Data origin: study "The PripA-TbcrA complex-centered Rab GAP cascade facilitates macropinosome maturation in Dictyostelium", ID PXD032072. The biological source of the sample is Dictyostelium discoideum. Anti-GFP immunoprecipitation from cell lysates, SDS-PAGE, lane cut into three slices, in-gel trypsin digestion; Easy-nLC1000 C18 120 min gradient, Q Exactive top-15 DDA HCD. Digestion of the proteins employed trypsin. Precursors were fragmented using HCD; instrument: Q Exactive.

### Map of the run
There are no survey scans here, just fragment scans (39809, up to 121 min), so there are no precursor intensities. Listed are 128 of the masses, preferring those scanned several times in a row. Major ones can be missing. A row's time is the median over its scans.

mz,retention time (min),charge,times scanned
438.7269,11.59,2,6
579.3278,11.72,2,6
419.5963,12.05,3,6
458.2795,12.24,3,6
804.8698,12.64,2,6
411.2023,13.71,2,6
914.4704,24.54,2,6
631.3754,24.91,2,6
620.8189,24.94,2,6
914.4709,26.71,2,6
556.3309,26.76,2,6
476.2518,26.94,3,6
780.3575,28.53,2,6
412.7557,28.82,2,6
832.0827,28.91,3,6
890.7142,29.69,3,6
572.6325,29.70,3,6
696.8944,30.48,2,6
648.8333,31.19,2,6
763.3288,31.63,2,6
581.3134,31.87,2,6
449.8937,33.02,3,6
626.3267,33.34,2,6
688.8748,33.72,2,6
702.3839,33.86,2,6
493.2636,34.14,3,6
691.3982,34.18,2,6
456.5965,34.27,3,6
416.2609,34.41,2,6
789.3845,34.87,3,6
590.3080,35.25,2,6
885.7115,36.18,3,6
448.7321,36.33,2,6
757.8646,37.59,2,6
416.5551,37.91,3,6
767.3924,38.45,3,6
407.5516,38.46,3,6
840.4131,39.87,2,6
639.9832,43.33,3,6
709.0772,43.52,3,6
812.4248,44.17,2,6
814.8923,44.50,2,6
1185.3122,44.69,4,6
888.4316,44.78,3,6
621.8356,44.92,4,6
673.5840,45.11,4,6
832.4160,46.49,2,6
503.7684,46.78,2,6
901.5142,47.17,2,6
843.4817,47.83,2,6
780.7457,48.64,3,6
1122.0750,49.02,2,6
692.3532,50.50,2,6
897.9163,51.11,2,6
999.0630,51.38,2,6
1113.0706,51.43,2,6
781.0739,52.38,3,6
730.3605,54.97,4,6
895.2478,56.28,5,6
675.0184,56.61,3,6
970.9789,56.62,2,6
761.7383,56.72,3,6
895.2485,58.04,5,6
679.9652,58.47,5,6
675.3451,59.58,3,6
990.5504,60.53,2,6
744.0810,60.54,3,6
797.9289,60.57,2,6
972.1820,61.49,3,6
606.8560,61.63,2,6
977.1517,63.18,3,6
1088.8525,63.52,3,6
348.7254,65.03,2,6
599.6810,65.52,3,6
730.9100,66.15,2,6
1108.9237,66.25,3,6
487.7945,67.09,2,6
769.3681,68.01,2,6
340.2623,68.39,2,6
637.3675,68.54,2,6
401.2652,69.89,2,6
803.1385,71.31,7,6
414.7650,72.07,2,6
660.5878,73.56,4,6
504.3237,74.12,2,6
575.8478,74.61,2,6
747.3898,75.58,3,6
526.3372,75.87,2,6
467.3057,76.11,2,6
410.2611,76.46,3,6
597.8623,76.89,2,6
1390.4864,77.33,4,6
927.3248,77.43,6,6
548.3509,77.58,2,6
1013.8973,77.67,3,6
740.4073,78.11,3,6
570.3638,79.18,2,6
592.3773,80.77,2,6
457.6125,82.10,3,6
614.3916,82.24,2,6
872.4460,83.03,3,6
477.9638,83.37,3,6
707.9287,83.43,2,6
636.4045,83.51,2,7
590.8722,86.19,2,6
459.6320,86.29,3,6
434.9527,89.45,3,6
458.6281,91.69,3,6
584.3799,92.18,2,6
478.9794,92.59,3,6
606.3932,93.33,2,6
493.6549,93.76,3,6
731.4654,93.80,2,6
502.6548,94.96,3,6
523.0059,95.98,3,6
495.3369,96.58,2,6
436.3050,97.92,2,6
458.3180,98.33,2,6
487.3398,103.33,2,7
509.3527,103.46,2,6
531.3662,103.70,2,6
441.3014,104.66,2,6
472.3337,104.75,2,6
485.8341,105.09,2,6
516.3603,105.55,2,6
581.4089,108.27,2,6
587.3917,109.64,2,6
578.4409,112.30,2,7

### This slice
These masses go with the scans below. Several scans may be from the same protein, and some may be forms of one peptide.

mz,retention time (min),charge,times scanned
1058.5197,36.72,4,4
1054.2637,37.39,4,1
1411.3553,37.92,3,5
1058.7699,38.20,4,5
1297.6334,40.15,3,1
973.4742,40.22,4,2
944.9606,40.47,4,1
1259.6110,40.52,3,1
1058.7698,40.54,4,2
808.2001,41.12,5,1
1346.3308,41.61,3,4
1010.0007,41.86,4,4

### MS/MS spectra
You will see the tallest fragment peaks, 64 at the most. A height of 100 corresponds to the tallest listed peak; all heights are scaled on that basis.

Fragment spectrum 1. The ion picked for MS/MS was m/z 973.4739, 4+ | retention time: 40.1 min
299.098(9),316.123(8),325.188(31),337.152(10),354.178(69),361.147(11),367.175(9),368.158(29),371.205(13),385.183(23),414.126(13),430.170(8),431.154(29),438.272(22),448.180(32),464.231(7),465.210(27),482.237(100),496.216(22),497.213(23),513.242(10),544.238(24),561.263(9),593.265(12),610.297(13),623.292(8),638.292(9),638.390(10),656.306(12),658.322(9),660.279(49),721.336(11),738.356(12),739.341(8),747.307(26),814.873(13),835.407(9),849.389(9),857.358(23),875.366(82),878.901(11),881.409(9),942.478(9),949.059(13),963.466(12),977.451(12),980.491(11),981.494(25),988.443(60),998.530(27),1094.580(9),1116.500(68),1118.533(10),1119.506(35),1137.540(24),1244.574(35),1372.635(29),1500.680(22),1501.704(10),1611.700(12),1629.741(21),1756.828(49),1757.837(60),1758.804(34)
Matched peaks:
- internal SNN, 316.123
- internal PQV, 325.188
- internal QQP, 354.178
- y3, 361.147
- internal QQQ, 385.183
- y4-18, 430.170
- y4-17, 431.154
- internal PQVI, 438.272
- y4, 448.180
- internal QQQP, 482.237
- b5, 497.213
- internal QQQQ, 513.242
- y5-17, 544.238
- y5, 561.263
- internal PQVIIS, 638.390
- internal PQQQSS, 656.306
- b6, 660.279
- b7, 747.307
- b14^2, 814.873
- b8-18, 857.358
- b8, 875.366
- b15^2, 878.901
- y9-17, 981.494
- b9, 988.443
- y9, 998.530
- b10, 1116.500
- b19^2, 1119.506
- b11, 1244.574
- b12, 1372.635
- b13, 1500.680
- b14-17, 1611.700
- b15, 1756.828
- b15 iso1, 1757.837
Top hit: HGSTNYSQLQQQQQQPQQQPQQQSSPQVIISNNN (highly likely, 90%)

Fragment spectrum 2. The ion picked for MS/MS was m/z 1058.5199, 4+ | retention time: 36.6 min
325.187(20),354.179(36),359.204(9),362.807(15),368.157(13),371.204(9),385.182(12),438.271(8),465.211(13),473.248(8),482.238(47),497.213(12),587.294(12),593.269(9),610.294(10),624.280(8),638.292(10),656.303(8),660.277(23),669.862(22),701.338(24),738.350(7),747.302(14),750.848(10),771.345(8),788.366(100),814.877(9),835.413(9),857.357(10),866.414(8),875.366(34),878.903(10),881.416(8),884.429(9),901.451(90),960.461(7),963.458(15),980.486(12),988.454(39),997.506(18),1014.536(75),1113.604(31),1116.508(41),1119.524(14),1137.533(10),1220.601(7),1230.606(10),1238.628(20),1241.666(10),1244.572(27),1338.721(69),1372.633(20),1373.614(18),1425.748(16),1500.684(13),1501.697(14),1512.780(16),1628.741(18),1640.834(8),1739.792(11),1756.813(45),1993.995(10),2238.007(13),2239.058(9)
Against scan 1, this peptide measures about 340.18 Da heavier. Recurring here: scan 1's b10, b11, b12, b13, b14^2, b15, b15^2 and b19^2. Shifted by that mass: scan 1's y3 to 701.338 (y6 here), y4 to 788.366 (y7 here), y5 to 901.451 (y8 here), y9 to 1338.721 (y12 here).
Matched peaks:
- internal PQV, 325.187
- internal QQP, 354.179
- y3, 359.204
- internal QQQ, 385.182
- internal PQVI, 438.271
- y4, 473.248
- internal QQQP, 482.238
- b5, 497.213
- y5, 587.294
- internal PQQQSS, 656.303
- b6, 660.277
- y12^2, 669.862
- y6, 701.338
- b7, 747.302
- b13^2, 750.848
- y7-17, 771.345
- y7, 788.366
- b14^2, 814.877
- b8-18, 857.357
- b8, 875.366
- b15^2, 878.903
- y8-17, 884.429
- y8, 901.451
- a9, 960.461
- b9, 988.454
- y18^2, 997.506
- y9, 1014.536
- y10, 1113.604
- b10, 1116.508
- b19^2, 1119.524
- y11, 1241.666
- b11, 1244.572
- y12, 1338.721
- b12, 1372.633
- y13, 1425.748
- b13, 1500.684
- b13 iso1, 1501.697
- y14, 1512.780
- b14, 1628.741
- y15, 1640.834
- b15-17, 1739.792
- b15, 1756.813
- y18, 1993.995
- b19, 2238.007
Top hit: HGSTNYSQLQQQQQQPQQQPQQQSSPQVIISNNNSPR (almost certain, 99%)

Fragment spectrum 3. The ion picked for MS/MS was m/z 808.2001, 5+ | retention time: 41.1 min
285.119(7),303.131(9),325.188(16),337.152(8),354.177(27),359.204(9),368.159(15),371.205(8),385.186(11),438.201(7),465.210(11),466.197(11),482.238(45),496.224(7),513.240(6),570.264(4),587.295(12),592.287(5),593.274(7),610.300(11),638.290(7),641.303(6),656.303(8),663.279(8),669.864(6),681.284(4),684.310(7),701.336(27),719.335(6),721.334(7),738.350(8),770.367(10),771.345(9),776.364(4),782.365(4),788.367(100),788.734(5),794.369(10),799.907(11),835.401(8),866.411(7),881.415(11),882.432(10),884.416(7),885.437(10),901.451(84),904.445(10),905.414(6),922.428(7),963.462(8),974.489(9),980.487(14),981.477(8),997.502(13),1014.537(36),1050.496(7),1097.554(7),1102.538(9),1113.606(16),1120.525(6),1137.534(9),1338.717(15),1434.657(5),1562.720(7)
Compared with scan 2, the neutral mass is about 194.09 Da lighter. Recurring here: scan 2's y6, y7, y8, y9, y10, y12, y12^2 and y18^2. Moved by the same mass: that scan's b5 to 303.131 (b3 here), b6 to 466.197 (b4 here), b8 to 681.284 (b6 here), b9 to 794.369 (b7 here), b10 to 922.428 (b8 here).
Matched peaks:
- b3-18, 285.119
- b3, 303.131
- internal PQV, 325.188
- internal QQP, 354.177
- y3, 359.204
- internal QQQ, 385.186
- a4, 438.201
- b4, 466.197
- internal QQQP, 482.238
- internal QQQQ, 513.240
- y5-17, 570.264
- y5, 587.295
- internal PQQQSS, 656.303
- b6-18, 663.279
- y12^2, 669.864
- b6, 681.284
- y6-17, 684.310
- y6, 701.336
- y7-18, 770.367
- y7-17, 771.345
- b7-18, 776.364
- y7, 788.367
- b7, 794.369
- y8-17, 884.416
- y8, 901.451
- b8-17, 905.414
- b8, 922.428
- y18^2, 997.502
- y9, 1014.537
- b9, 1050.496
- y10, 1113.606
- y12, 1338.717
- b12, 1434.657
- b13, 1562.720
Top hit: STNYSQLQQQQQQPQQQPQQQSSPQVIISNNNSPR (almost certain, 99%)

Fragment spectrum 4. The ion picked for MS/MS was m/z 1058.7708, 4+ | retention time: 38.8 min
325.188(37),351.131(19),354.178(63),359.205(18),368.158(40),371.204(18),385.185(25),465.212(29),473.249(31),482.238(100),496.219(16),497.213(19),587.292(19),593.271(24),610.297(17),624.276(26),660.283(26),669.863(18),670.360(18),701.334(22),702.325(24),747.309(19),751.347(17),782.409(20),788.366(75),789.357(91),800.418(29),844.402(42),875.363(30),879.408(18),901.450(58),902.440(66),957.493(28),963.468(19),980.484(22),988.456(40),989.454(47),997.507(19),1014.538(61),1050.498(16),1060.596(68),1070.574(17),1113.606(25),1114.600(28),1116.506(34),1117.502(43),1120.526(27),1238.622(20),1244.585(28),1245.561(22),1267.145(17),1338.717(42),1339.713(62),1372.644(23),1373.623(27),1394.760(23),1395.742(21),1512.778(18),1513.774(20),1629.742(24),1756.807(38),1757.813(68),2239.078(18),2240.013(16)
Matched peaks:
- internal PQV, 325.188
- internal QQP, 354.178
- y3, 359.205
- internal QQQ, 385.185
- y4, 473.249
- internal QQQP, 482.238
- b5, 497.213
- y5, 587.292
- b6, 660.283
- y12^2, 669.863
- y12^2 iso1, 670.360
- y6, 701.334
- b7, 747.309
- b13^2, 751.347
- y7, 788.366
- b8, 875.363
- b15^2, 879.408
- y8, 901.450
- b9, 988.456
- b9 iso1, 989.454
- y18^2, 997.507
- y9, 1014.538
- y10, 1113.606
- y10 iso1, 1114.600
- b10, 1117.502
- b11, 1245.561
- y12, 1338.717
- y12 iso1, 1339.713
- b12, 1373.623
- y14, 1512.778
- y14 iso1, 1513.774
- b14, 1629.742
- b15, 1757.813
Top hit: HGSTNYSQLQ(deam)QQQQQPQQQPQQQSSPQVIISNNNSPR (about even, 45%) or HGSTNYSQLQQ(deam)QQQQPQQQPQQQSSPQVIISNNNSPR (less likely, 15%) or HGSTNYSQLQQQQQQPQQQPQQQSSPQVIISNNNSPR isolated at M+1 (less likely, 15%) or HGSTNYSQLQQQ(deam)QQQPQQQPQQQSSPQVIISNNNSPR (less likely, 5%)

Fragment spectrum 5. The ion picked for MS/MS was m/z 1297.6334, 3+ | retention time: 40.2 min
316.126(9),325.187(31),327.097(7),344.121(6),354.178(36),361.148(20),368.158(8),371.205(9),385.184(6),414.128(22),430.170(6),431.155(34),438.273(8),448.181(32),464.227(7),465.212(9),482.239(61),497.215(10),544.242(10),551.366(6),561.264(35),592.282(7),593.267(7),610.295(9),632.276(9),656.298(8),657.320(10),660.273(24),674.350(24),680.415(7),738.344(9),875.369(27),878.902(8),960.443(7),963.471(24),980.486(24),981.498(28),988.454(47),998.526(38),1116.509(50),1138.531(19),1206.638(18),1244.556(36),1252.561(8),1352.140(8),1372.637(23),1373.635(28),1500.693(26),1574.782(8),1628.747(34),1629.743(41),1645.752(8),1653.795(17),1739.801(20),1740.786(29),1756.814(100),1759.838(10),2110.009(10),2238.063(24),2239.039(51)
Same neutral mass as scan 1, at another charge and at about the same time. The peaks in common include that scan's b12, b13, b15, b15^2, y3, y4, y5 and y9.
Matched peaks:
- internal SNN, 316.126
- internal PQV, 325.187
- y3-17, 344.121
- internal QQP, 354.178
- y3, 361.148
- internal QQQ, 385.184
- y4-18, 430.170
- y4-17, 431.155
- internal PQVI, 438.273
- y4, 448.181
- internal QQQP, 482.239
- b5, 497.215
- y5-17, 544.242
- y5, 561.264
- internal PQQQSS, 656.298
- y6-17, 657.320
- b6, 660.273
- y6, 674.350
- b8, 875.369
- b15^2, 878.902
- y9-17, 981.498
- b9, 988.454
- y9, 998.526
- b10, 1116.509
- b11, 1244.556
- b12, 1372.637
- b12 iso1, 1373.635
- b13, 1500.693
- b14, 1628.747
- b14 iso1, 1629.743
- y15, 1653.795
- b15-17, 1739.801
- b15, 1756.814
- b18, 2110.009
- b19, 2238.063
Top hit: HGSTNYSQLQQQQQQPQQQPQQQSSPQVIISNNN (almost certain, 99%)

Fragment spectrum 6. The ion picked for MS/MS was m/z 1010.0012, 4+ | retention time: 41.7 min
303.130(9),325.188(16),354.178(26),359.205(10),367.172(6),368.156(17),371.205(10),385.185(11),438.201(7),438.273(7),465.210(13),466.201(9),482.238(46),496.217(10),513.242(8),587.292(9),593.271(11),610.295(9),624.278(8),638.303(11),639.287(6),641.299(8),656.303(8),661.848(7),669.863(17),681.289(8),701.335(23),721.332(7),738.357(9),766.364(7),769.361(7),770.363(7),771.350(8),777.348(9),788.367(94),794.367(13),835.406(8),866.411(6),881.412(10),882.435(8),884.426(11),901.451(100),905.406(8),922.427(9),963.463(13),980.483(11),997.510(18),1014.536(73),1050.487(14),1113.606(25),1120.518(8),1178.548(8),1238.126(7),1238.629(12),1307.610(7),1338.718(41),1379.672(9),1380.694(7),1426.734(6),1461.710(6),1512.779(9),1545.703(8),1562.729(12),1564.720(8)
Same neutral mass as scan 3, at another charge. Shared peaks include scan 3's y6, y7, y8, y9, y10, y12, y12^2 and y18^2.
Matched peaks:
- b3, 303.130
- internal PQV, 325.188
- internal QQP, 354.178
- y3, 359.205
- internal QQQ, 385.185
- internal PQVI, 438.273
- internal QQQP, 482.238
- internal QQQQ, 513.242
- y5, 587.292
- internal PQQQSS, 656.303
- y12^2, 669.863
- b6, 681.289
- y6, 701.335
- y7-18, 770.363
- b7-17, 777.348
- y7, 788.367
- b7, 794.367
- y8-17, 884.426
- y8, 901.451
- b8-17, 905.406
- b8, 922.427
- y18^2, 997.510
- y9, 1014.536
- b9, 1050.487
- y10, 1113.606
- b10, 1178.548
- y22^2, 1238.126
- y22^2 iso1, 1238.629
- y12, 1338.718
- y14, 1512.779
- b13-17, 1545.703
- b13, 1562.729
Top hit: STNYSQLQQQQQQPQQQPQQQSSPQVIISNNNSPR (almost certain, 99%)

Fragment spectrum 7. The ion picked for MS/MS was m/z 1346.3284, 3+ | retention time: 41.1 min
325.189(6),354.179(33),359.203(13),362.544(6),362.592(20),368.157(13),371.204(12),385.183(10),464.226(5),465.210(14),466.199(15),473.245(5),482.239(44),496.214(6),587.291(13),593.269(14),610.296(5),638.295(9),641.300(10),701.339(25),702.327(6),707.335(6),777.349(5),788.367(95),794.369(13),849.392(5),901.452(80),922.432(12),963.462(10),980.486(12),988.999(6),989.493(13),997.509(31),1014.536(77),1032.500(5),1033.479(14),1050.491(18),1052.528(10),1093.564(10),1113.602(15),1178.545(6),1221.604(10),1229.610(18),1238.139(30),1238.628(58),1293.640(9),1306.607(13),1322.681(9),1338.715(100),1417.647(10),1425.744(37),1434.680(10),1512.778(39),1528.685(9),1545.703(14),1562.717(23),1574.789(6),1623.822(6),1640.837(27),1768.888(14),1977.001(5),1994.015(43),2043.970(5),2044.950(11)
The same neutral mass as scan 3, in a different charge state and at about the same time. The peaks in common include that scan's y5, y6, y7, y8, y9, y10, y12 and y18^2.
Matched peaks:
- internal PQV, 325.189
- internal QQP, 354.179
- y3, 359.203
- internal QQQ, 385.183
- b4, 466.199
- y4, 473.245
- internal QQQP, 482.239
- y5, 587.291
- y6, 701.339
- b7-17, 777.349
- y7, 788.367
- b7, 794.369
- y8, 901.452
- b8, 922.432
- y18-17^2, 988.999
- y18-17^2 iso1, 989.493
- y18^2, 997.509
- y9, 1014.536
- b9, 1050.491
- y19-18^2, 1052.528
- y10, 1113.602
- b10, 1178.545
- y22-17^2, 1229.610
- y22^2, 1238.139
- y23-17^2, 1293.640
- b11, 1306.607
- y12, 1338.715
- b12-17, 1417.647
- y13, 1425.744
- b12, 1434.680
- y14, 1512.778
- b13-17, 1545.703
- b13, 1562.717
- y15-17, 1623.822
- y15, 1640.837
- y16, 1768.888
- y18-17, 1977.001
- y18, 1994.015
- b17, 2043.970
Top hit: STNYSQLQQQQQQPQQQPQQQSSPQVIISNNNSPR (almost certain, 99%)

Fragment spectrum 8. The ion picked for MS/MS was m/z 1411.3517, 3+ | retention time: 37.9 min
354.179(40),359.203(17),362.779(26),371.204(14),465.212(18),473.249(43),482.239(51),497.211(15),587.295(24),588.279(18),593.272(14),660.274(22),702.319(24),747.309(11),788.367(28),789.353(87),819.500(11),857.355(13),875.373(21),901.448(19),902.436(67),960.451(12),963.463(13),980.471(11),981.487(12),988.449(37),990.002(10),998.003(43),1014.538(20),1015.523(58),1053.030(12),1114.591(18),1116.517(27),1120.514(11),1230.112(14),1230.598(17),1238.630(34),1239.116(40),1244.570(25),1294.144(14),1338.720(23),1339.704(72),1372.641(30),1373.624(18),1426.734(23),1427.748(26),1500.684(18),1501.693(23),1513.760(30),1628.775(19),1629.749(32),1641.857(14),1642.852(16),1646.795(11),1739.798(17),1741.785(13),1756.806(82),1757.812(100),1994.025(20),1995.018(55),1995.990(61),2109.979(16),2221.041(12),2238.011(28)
Relative to scan 2, the neutral mass is about 0.98 Da heavier. Recurring here: scan 2's b10, b11, b12, b13, b15, b19, y3 and y4. Shifted by that mass: that scan's y5 to 588.279, y6 to 702.319, y7 to 789.353, y8 to 902.436, y9 to 1015.523.
Matched peaks:
- internal QQP, 354.179
- y3, 359.203
- y4, 473.249
- internal QQQP, 482.239
- b5, 497.211
- y5, 588.279
- b6, 660.274
- y6, 702.319
- b7, 747.309
- y7, 789.353
- b8-18, 857.355
- b8, 875.373
- y8, 902.436
- a9, 960.451
- b9, 988.449
- y18^2, 998.003
- y9, 1015.523
- y19-18^2, 1053.030
- y10, 1114.591
- b10, 1116.517
- y22-17^2, 1230.112
- y22^2, 1238.630
- b11, 1244.570
- y23-17^2, 1294.144
- y12, 1339.704
- b12, 1372.641
- y13, 1426.734
- y13 iso1, 1427.748
- b13, 1500.684
- b13 iso1, 1501.693
- y14, 1513.760
- b15-17, 1739.798
- b15, 1756.806
- b15 iso1, 1757.812
- y18, 1995.018
- b18, 2109.979
- b19, 2238.011
Top hit: HGSTNYSQLQQQQQQPQQQPQQQSSPQVIISNN(deam)NSPR (about even, 60%) or HGSTNYSQLQQQQQQPQQQPQQQSSPQVIISN(deam)NNSPR (less likely, 35%)

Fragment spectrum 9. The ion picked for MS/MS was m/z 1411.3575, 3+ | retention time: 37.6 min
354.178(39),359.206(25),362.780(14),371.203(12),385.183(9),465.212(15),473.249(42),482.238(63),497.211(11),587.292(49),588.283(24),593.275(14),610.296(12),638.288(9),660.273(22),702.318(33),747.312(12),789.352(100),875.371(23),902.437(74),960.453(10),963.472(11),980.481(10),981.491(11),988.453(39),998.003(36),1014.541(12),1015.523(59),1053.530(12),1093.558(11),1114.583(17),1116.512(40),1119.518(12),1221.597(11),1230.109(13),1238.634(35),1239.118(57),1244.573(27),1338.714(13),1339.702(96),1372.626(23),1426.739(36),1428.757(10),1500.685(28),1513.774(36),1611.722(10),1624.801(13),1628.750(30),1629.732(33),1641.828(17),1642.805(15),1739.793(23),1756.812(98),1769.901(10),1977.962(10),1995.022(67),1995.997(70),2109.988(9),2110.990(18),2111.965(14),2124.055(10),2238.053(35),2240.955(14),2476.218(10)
Against scan 2, the neutral mass is about 1.00 Da heavier. Recurring here: scan 2's b13, b14, b15, b19, b19^2, y3, y4 and y5. Moved by the same mass: scan 2's y7 to 789.352, y8 to 902.437, y9 to 1015.523, y10 to 1114.583, y12 to 1339.702.
Matched peaks:
- internal QQP, 354.178
- y3, 359.206
- internal QQQ, 385.183
- y4, 473.249
- internal QQQP, 482.238
- b5, 497.211
- y5, 587.292
- b6, 660.273
- y6, 702.318
- b7, 747.312
- y7, 789.352
- b8, 875.371
- y8, 902.437
- a9, 960.453
- b9, 988.453
- y18^2, 998.003
- y9, 1015.523
- y19-17^2, 1053.530
- y10, 1114.583
- b10, 1116.512
- b19^2, 1119.518
- y22-17^2, 1230.109
- y22^2, 1238.634
- b11, 1244.573
- y12, 1339.702
- b12, 1372.626
- y13, 1426.739
- b13, 1500.685
- y14, 1513.774
- b14-17, 1611.722
- y15-17, 1624.801
- b14, 1628.750
- y15, 1641.828
- b15-17, 1739.793
- b15, 1756.812
- y16, 1769.901
- y18-17, 1977.962
- y18, 1995.022
- b18, 2109.988
- b18 iso1, 2110.990
- b19, 2238.053
- y22, 2476.218
Top hit: HGSTNYSQLQQQQQQPQQQPQQQSSPQVIISN(deam)NNSPR (about even, 60%) or HGSTNYSQLQQQQQQPQQQPQQQSSPQVIISNN(deam)NSPR (less likely, 35%)

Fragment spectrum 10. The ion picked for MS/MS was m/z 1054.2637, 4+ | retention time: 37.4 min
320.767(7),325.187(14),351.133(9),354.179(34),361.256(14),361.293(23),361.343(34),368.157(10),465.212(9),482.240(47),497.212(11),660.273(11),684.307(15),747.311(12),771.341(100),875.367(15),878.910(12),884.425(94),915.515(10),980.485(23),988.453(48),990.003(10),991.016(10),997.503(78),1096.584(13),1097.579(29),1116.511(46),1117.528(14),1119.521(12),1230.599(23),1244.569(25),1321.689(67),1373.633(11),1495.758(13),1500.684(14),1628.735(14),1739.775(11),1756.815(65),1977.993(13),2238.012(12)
Matched peaks:
- internal PQV, 325.187
- internal QQP, 354.179
- internal QQQP, 482.240
- b5, 497.212
- b6, 660.273
- y6, 684.307
- b7, 747.311
- y7, 771.341
- b8, 875.367
- b15^2, 878.910
- y8, 884.425
- y9-17, 980.485
- b9, 988.453
- y9, 997.503
- y10, 1096.584
- b10, 1116.511
- b19^2, 1119.521
- b11, 1244.569
- y12, 1321.689
- y14, 1495.758
- b13, 1500.684
- b14, 1628.735
- b15-17, 1739.775
- b15, 1756.815
- b19, 2238.012
Top hit: HGSTNYSQLQQQQQQPQQQPQQQSSPQVIISNNN(-nh3)SPR (less likely, 25%) or HGSTNYSQLQQQQQQPQQQPQQQSSPQVIISN(-nh3)NNSPR (less likely, 25%) or HGSTNYSQLQQQQQQPQQQPQQQSSPQVIISNN(-nh3)NSPR (less likely, 25%)

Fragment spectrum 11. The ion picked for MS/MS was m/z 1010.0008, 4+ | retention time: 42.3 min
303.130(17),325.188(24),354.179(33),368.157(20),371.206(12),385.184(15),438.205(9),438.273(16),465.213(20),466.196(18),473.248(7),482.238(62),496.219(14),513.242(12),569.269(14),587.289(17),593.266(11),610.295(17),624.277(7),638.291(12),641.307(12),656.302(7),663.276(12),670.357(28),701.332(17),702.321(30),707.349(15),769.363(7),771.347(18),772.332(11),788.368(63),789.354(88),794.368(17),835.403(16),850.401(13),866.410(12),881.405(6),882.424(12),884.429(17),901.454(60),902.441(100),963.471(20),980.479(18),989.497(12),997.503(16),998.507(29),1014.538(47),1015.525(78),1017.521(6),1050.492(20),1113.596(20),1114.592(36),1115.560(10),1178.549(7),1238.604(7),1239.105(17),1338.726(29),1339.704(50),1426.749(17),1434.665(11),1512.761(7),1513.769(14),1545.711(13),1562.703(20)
The same precursor as scan 6. Recurring here: scan 6's y6, y7, y8, y9, y10, y12, y14 and y18^2.
Matched peaks:
- b3, 303.130
- internal PQV, 325.188
- internal QQP, 354.179
- internal QQQ, 385.184
- internal PQVI, 438.273
- b4, 466.196
- y4, 473.248
- internal QQQP, 482.238
- internal QQQQ, 513.242
- y5-18, 569.269
- y5, 587.289
- internal PQQQSS, 656.302
- b6-18, 663.276
- y6, 701.332
- internal PQQQPQ, 707.349
- y7-17, 771.347
- y7, 788.368
- b7, 794.368
- y8-17, 884.429
- y8, 901.454
- y18^2, 997.503
- y9, 1014.538
- b9, 1050.492
- y10, 1113.596
- b10, 1178.549
- y12, 1338.726
- b12, 1434.665
- y14, 1512.761
- b13-17, 1545.711
- b13, 1562.703
Top hit: STNYSQLQQQQQQPQQQPQQQSSPQVIISNNNSPR (almost certain, 99%)

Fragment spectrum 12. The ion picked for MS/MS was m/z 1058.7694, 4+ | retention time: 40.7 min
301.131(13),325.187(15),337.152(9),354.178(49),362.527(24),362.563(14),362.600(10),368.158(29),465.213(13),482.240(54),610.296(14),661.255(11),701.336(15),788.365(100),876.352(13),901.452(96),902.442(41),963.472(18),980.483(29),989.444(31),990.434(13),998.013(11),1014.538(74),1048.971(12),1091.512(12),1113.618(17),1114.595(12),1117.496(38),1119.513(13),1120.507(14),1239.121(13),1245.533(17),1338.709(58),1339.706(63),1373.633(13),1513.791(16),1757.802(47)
Relative to scan 2, this peptide measures about 1.00 Da heavier. Shared peaks include scan 2's y6, y7, y8, y9, y10 and y12. Shifted by that mass: scan 2's b8 to 876.352, b9 to 989.444, b10 to 1117.496, b12 to 1373.633, b15 to 1757.802.
Matched peaks:
- internal PQV, 325.187
- internal QQP, 354.178
- internal QQQP, 482.240
- b6, 661.255
- y6, 701.336
- y7, 788.365
- b8, 876.352
- y8, 901.452
- b9, 989.444
- y9, 1014.538
- y10, 1113.618
- b10, 1117.496
- b11, 1245.533
- y12, 1338.709
- y12 iso1, 1339.706
- b12, 1373.633
- b15, 1757.802
Top hit: HGSTN(deam)YSQLQQQQQQPQQQPQQQSSPQVIISNNNSPR (more likely than not, 75%) or HGSTNYSQ(deam)LQQQQQQPQQQPQQQSSPQVIISNNNSPR (less likely, 5%)

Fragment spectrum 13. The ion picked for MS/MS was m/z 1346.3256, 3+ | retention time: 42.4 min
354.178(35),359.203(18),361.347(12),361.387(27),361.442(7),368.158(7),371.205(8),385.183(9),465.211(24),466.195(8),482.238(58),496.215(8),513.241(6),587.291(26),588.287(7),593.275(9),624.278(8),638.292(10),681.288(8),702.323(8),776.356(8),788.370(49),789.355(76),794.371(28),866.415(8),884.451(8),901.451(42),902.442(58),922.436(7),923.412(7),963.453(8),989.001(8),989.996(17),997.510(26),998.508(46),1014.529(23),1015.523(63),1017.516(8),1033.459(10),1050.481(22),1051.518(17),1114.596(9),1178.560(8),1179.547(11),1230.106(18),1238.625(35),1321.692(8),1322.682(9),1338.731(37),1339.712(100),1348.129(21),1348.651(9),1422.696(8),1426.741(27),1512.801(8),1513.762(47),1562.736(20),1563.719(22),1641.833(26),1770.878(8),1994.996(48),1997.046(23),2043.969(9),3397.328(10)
The same precursor as scan 7. The peaks in common include that scan's y3, y5, y7, y8, y9, y12, y14 and y18^2.
Matched peaks:
- internal QQP, 354.178
- y3, 359.203
- internal QQQ, 385.183
- b4, 466.195
- internal QQQP, 482.238
- internal QQQQ, 513.241
- y5, 587.291
- b6, 681.288
- b7-18, 776.356
- y7, 788.370
- b7, 794.371
- y8, 901.451
- b8, 922.436
- y18-17^2, 989.001
- y18^2, 997.510
- y9, 1014.529
- b9-17, 1033.459
- b9, 1050.481
- b10, 1178.560
- y12-17, 1321.692
- y12, 1338.731
- y14, 1512.801
- b13, 1562.736
- b17, 2043.969
Top hit: STNYSQLQQQQQQPQQQPQQQSSPQVIISNNNSPR (highly likely, 90%)

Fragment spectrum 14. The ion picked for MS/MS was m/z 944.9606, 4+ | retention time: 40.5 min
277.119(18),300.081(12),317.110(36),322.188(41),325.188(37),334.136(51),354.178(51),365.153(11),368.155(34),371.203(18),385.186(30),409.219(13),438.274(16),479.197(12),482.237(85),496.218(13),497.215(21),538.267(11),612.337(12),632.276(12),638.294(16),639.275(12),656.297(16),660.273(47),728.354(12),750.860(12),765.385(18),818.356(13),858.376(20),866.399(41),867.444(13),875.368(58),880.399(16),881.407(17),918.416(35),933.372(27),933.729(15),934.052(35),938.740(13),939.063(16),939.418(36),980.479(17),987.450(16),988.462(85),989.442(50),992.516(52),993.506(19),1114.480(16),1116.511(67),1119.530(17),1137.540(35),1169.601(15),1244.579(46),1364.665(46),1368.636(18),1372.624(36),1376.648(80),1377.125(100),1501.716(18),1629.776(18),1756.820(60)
Compared with scan 1, the neutral mass is about 114.05 Da lighter. Shared peaks include that scan's b6, b8, b9, b10, b11, b12, b15 and b19^2. Shifted by that mass: scan 1's y4 to 334.136 (y3 here).
Matched peaks:
- y3-17, 317.110
- internal PQV, 325.188
- y3, 334.136
- internal QQP, 354.178
- b4-18, 365.153
- internal QQQ, 385.186
- internal PQVI, 438.274
- b5-18, 479.197
- internal QQQP, 482.237
- b5, 497.215
- b6, 660.273
- b13^2, 750.860
- y8-17, 867.444
- b8, 875.368
- b16-18^2, 918.416
- b9, 988.462
- b10, 1116.511
- b19^2, 1119.530
- y11-17, 1169.601
- b11, 1244.579
- b12, 1372.624
- b15, 1756.820
Top hit: HGSTNYSQLQQQQQQPQQQPQQQSSPQVIISNN (highly likely, 90%)

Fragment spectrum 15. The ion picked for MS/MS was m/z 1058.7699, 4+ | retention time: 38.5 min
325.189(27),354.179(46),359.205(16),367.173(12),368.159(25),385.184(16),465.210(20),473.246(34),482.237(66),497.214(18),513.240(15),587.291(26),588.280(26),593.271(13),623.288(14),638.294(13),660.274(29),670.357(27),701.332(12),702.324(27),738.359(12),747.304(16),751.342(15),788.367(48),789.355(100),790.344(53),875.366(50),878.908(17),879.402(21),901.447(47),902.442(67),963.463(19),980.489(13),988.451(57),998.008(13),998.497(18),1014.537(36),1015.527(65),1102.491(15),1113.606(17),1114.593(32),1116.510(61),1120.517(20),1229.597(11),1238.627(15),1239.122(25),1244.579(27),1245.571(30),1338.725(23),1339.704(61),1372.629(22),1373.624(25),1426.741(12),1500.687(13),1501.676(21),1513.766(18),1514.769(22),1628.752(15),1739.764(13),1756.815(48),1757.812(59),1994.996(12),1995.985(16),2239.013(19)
Matched peaks:
- internal PQV, 325.189
- internal QQP, 354.179
- y3, 359.205
- internal QQQ, 385.184
- y4, 473.246
- internal QQQP, 482.237
- b5, 497.214
- y5, 588.280
- b6, 660.274
- y12^2, 670.357
- y6, 702.324
- b7, 747.304
- y7, 789.355
- b8, 875.366
- b15^2, 878.908
- b15^2 iso1, 879.402
- y8, 902.442
- b9, 988.451
- y18^2, 998.008
- y9-17, 998.497
- y9, 1015.527
- y10, 1114.593
- b10, 1116.510
- y22-18^2, 1229.597
- y22^2, 1238.627
- y22^2 iso1, 1239.122
- b11, 1244.579
- y12, 1339.704
- b12, 1372.629
- b12 iso1, 1373.624
- y13, 1426.741
- b13, 1500.687
- y14, 1513.766
- y14 iso1, 1514.769
- b14, 1628.752
- b15-17, 1739.764
- b15, 1756.815
- b15 iso1, 1757.812
- y18, 1994.996
- y18 iso1, 1995.985
Top hit: HGSTNYSQLQQQQQQPQQQPQQQSSPQVIISNN(deam)NSPR (about even, 45%) or HGSTNYSQLQQQQQQPQQQPQQQSSPQVIISN(deam)NNSPR (about even, 40%) or HGSTNYSQLQQQQQQPQQQPQQQSSPQVIISNNN(deam)SPR (less likely, 10%)

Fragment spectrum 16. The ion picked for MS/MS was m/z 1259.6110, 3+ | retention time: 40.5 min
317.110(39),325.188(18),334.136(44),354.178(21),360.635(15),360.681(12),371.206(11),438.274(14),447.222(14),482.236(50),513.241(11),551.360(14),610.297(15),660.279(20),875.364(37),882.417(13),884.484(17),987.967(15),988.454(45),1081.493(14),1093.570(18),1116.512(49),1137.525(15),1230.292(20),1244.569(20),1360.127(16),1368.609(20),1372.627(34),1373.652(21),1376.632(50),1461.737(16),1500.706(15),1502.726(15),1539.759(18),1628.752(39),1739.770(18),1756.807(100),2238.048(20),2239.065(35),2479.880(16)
The same neutral mass as scan 14, in a different charge state and at about the same time. Recurring here: that scan's b6, b8, b9, b10, b11, b12, b15 and y3.
Matched peaks:
- y3-17, 317.110
- internal PQV, 325.188
- y3, 334.136
- internal QQP, 354.178
- internal PQVI, 438.274
- y4, 447.222
- internal QQQP, 482.236
- internal QQQQ, 513.241
- internal PQVII, 551.360
- b6, 660.279
- b8, 875.364
- y8, 884.484
- b9, 988.454
- b10, 1116.512
- b11, 1244.569
- b23^2, 1360.127
- b12, 1372.627
- b13, 1500.706
- y14, 1539.759
- b14, 1628.752
- b15-17, 1739.770
- b15, 1756.807
- b19, 2238.048
- b19 iso1, 2239.065
Top hit: HGSTNYSQLQQQQQQPQQQPQQQSSPQVIISNN (highly likely, 90%)

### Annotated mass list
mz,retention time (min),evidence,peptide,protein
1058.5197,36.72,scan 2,HGSTNYSQLQQQQQQPQQQPQQQSSPQVIISNNNSPR,DDB_G0275795
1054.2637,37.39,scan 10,HGSTNYSQLQQQQQQPQQQPQQQSSPQVIISNNN(-nh3)SPR (only a guess),"DDB_G0275795, if the peptide is right"
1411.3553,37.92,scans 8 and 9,HGSTNYSQLQQQQQQPQQQPQQQSSPQVIISNN(deam)NSPR (site uncertain),DDB_G0275795
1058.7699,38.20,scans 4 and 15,HGSTNYSQLQQQQQQPQQQPQQQSSPQVIISNN(deam)NSPR (site uncertain),DDB_G0275795
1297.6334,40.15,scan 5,HGSTNYSQLQQQQQQPQQQPQQQSSPQVIISNNN,DDB_G0275795
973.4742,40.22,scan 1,HGSTNYSQLQQQQQQPQQQPQQQSSPQVIISNNN,DDB_G0275795
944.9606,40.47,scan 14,HGSTNYSQLQQQQQQPQQQPQQQSSPQVIISNN,DDB_G0275795
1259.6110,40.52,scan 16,HGSTNYSQLQQQQQQPQQQPQQQSSPQVIISNN,DDB_G0275795
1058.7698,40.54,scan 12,HGSTN(deam)YSQLQQQQQQPQQQPQQQSSPQVIISNNNSPR (uncertain),"DDB_G0275795, if the peptide is right"
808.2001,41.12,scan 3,STNYSQLQQQQQQPQQQPQQQSSPQVIISNNNSPR,DDB_G0275795
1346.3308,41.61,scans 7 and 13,STNYSQLQQQQQQPQQQPQQQSSPQVIISNNNSPR,DDB_G0275795
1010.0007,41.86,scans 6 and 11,STNYSQLQQQQQQPQQQPQQQSSPQVIISNNNSPR,DDB_G0275795

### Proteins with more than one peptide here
- Scans 1, 2, 3, 4, 5, 6, 7, 8, 9, 11, 13, 14, 15 and 16: 4 peptides of PH domain-containing protein DDB_G0275795 (DDB_G0275795, Q1ZXL0). These scans cover residues 423-459 of its 808 residues. Scans 10 and 12 may belong here too.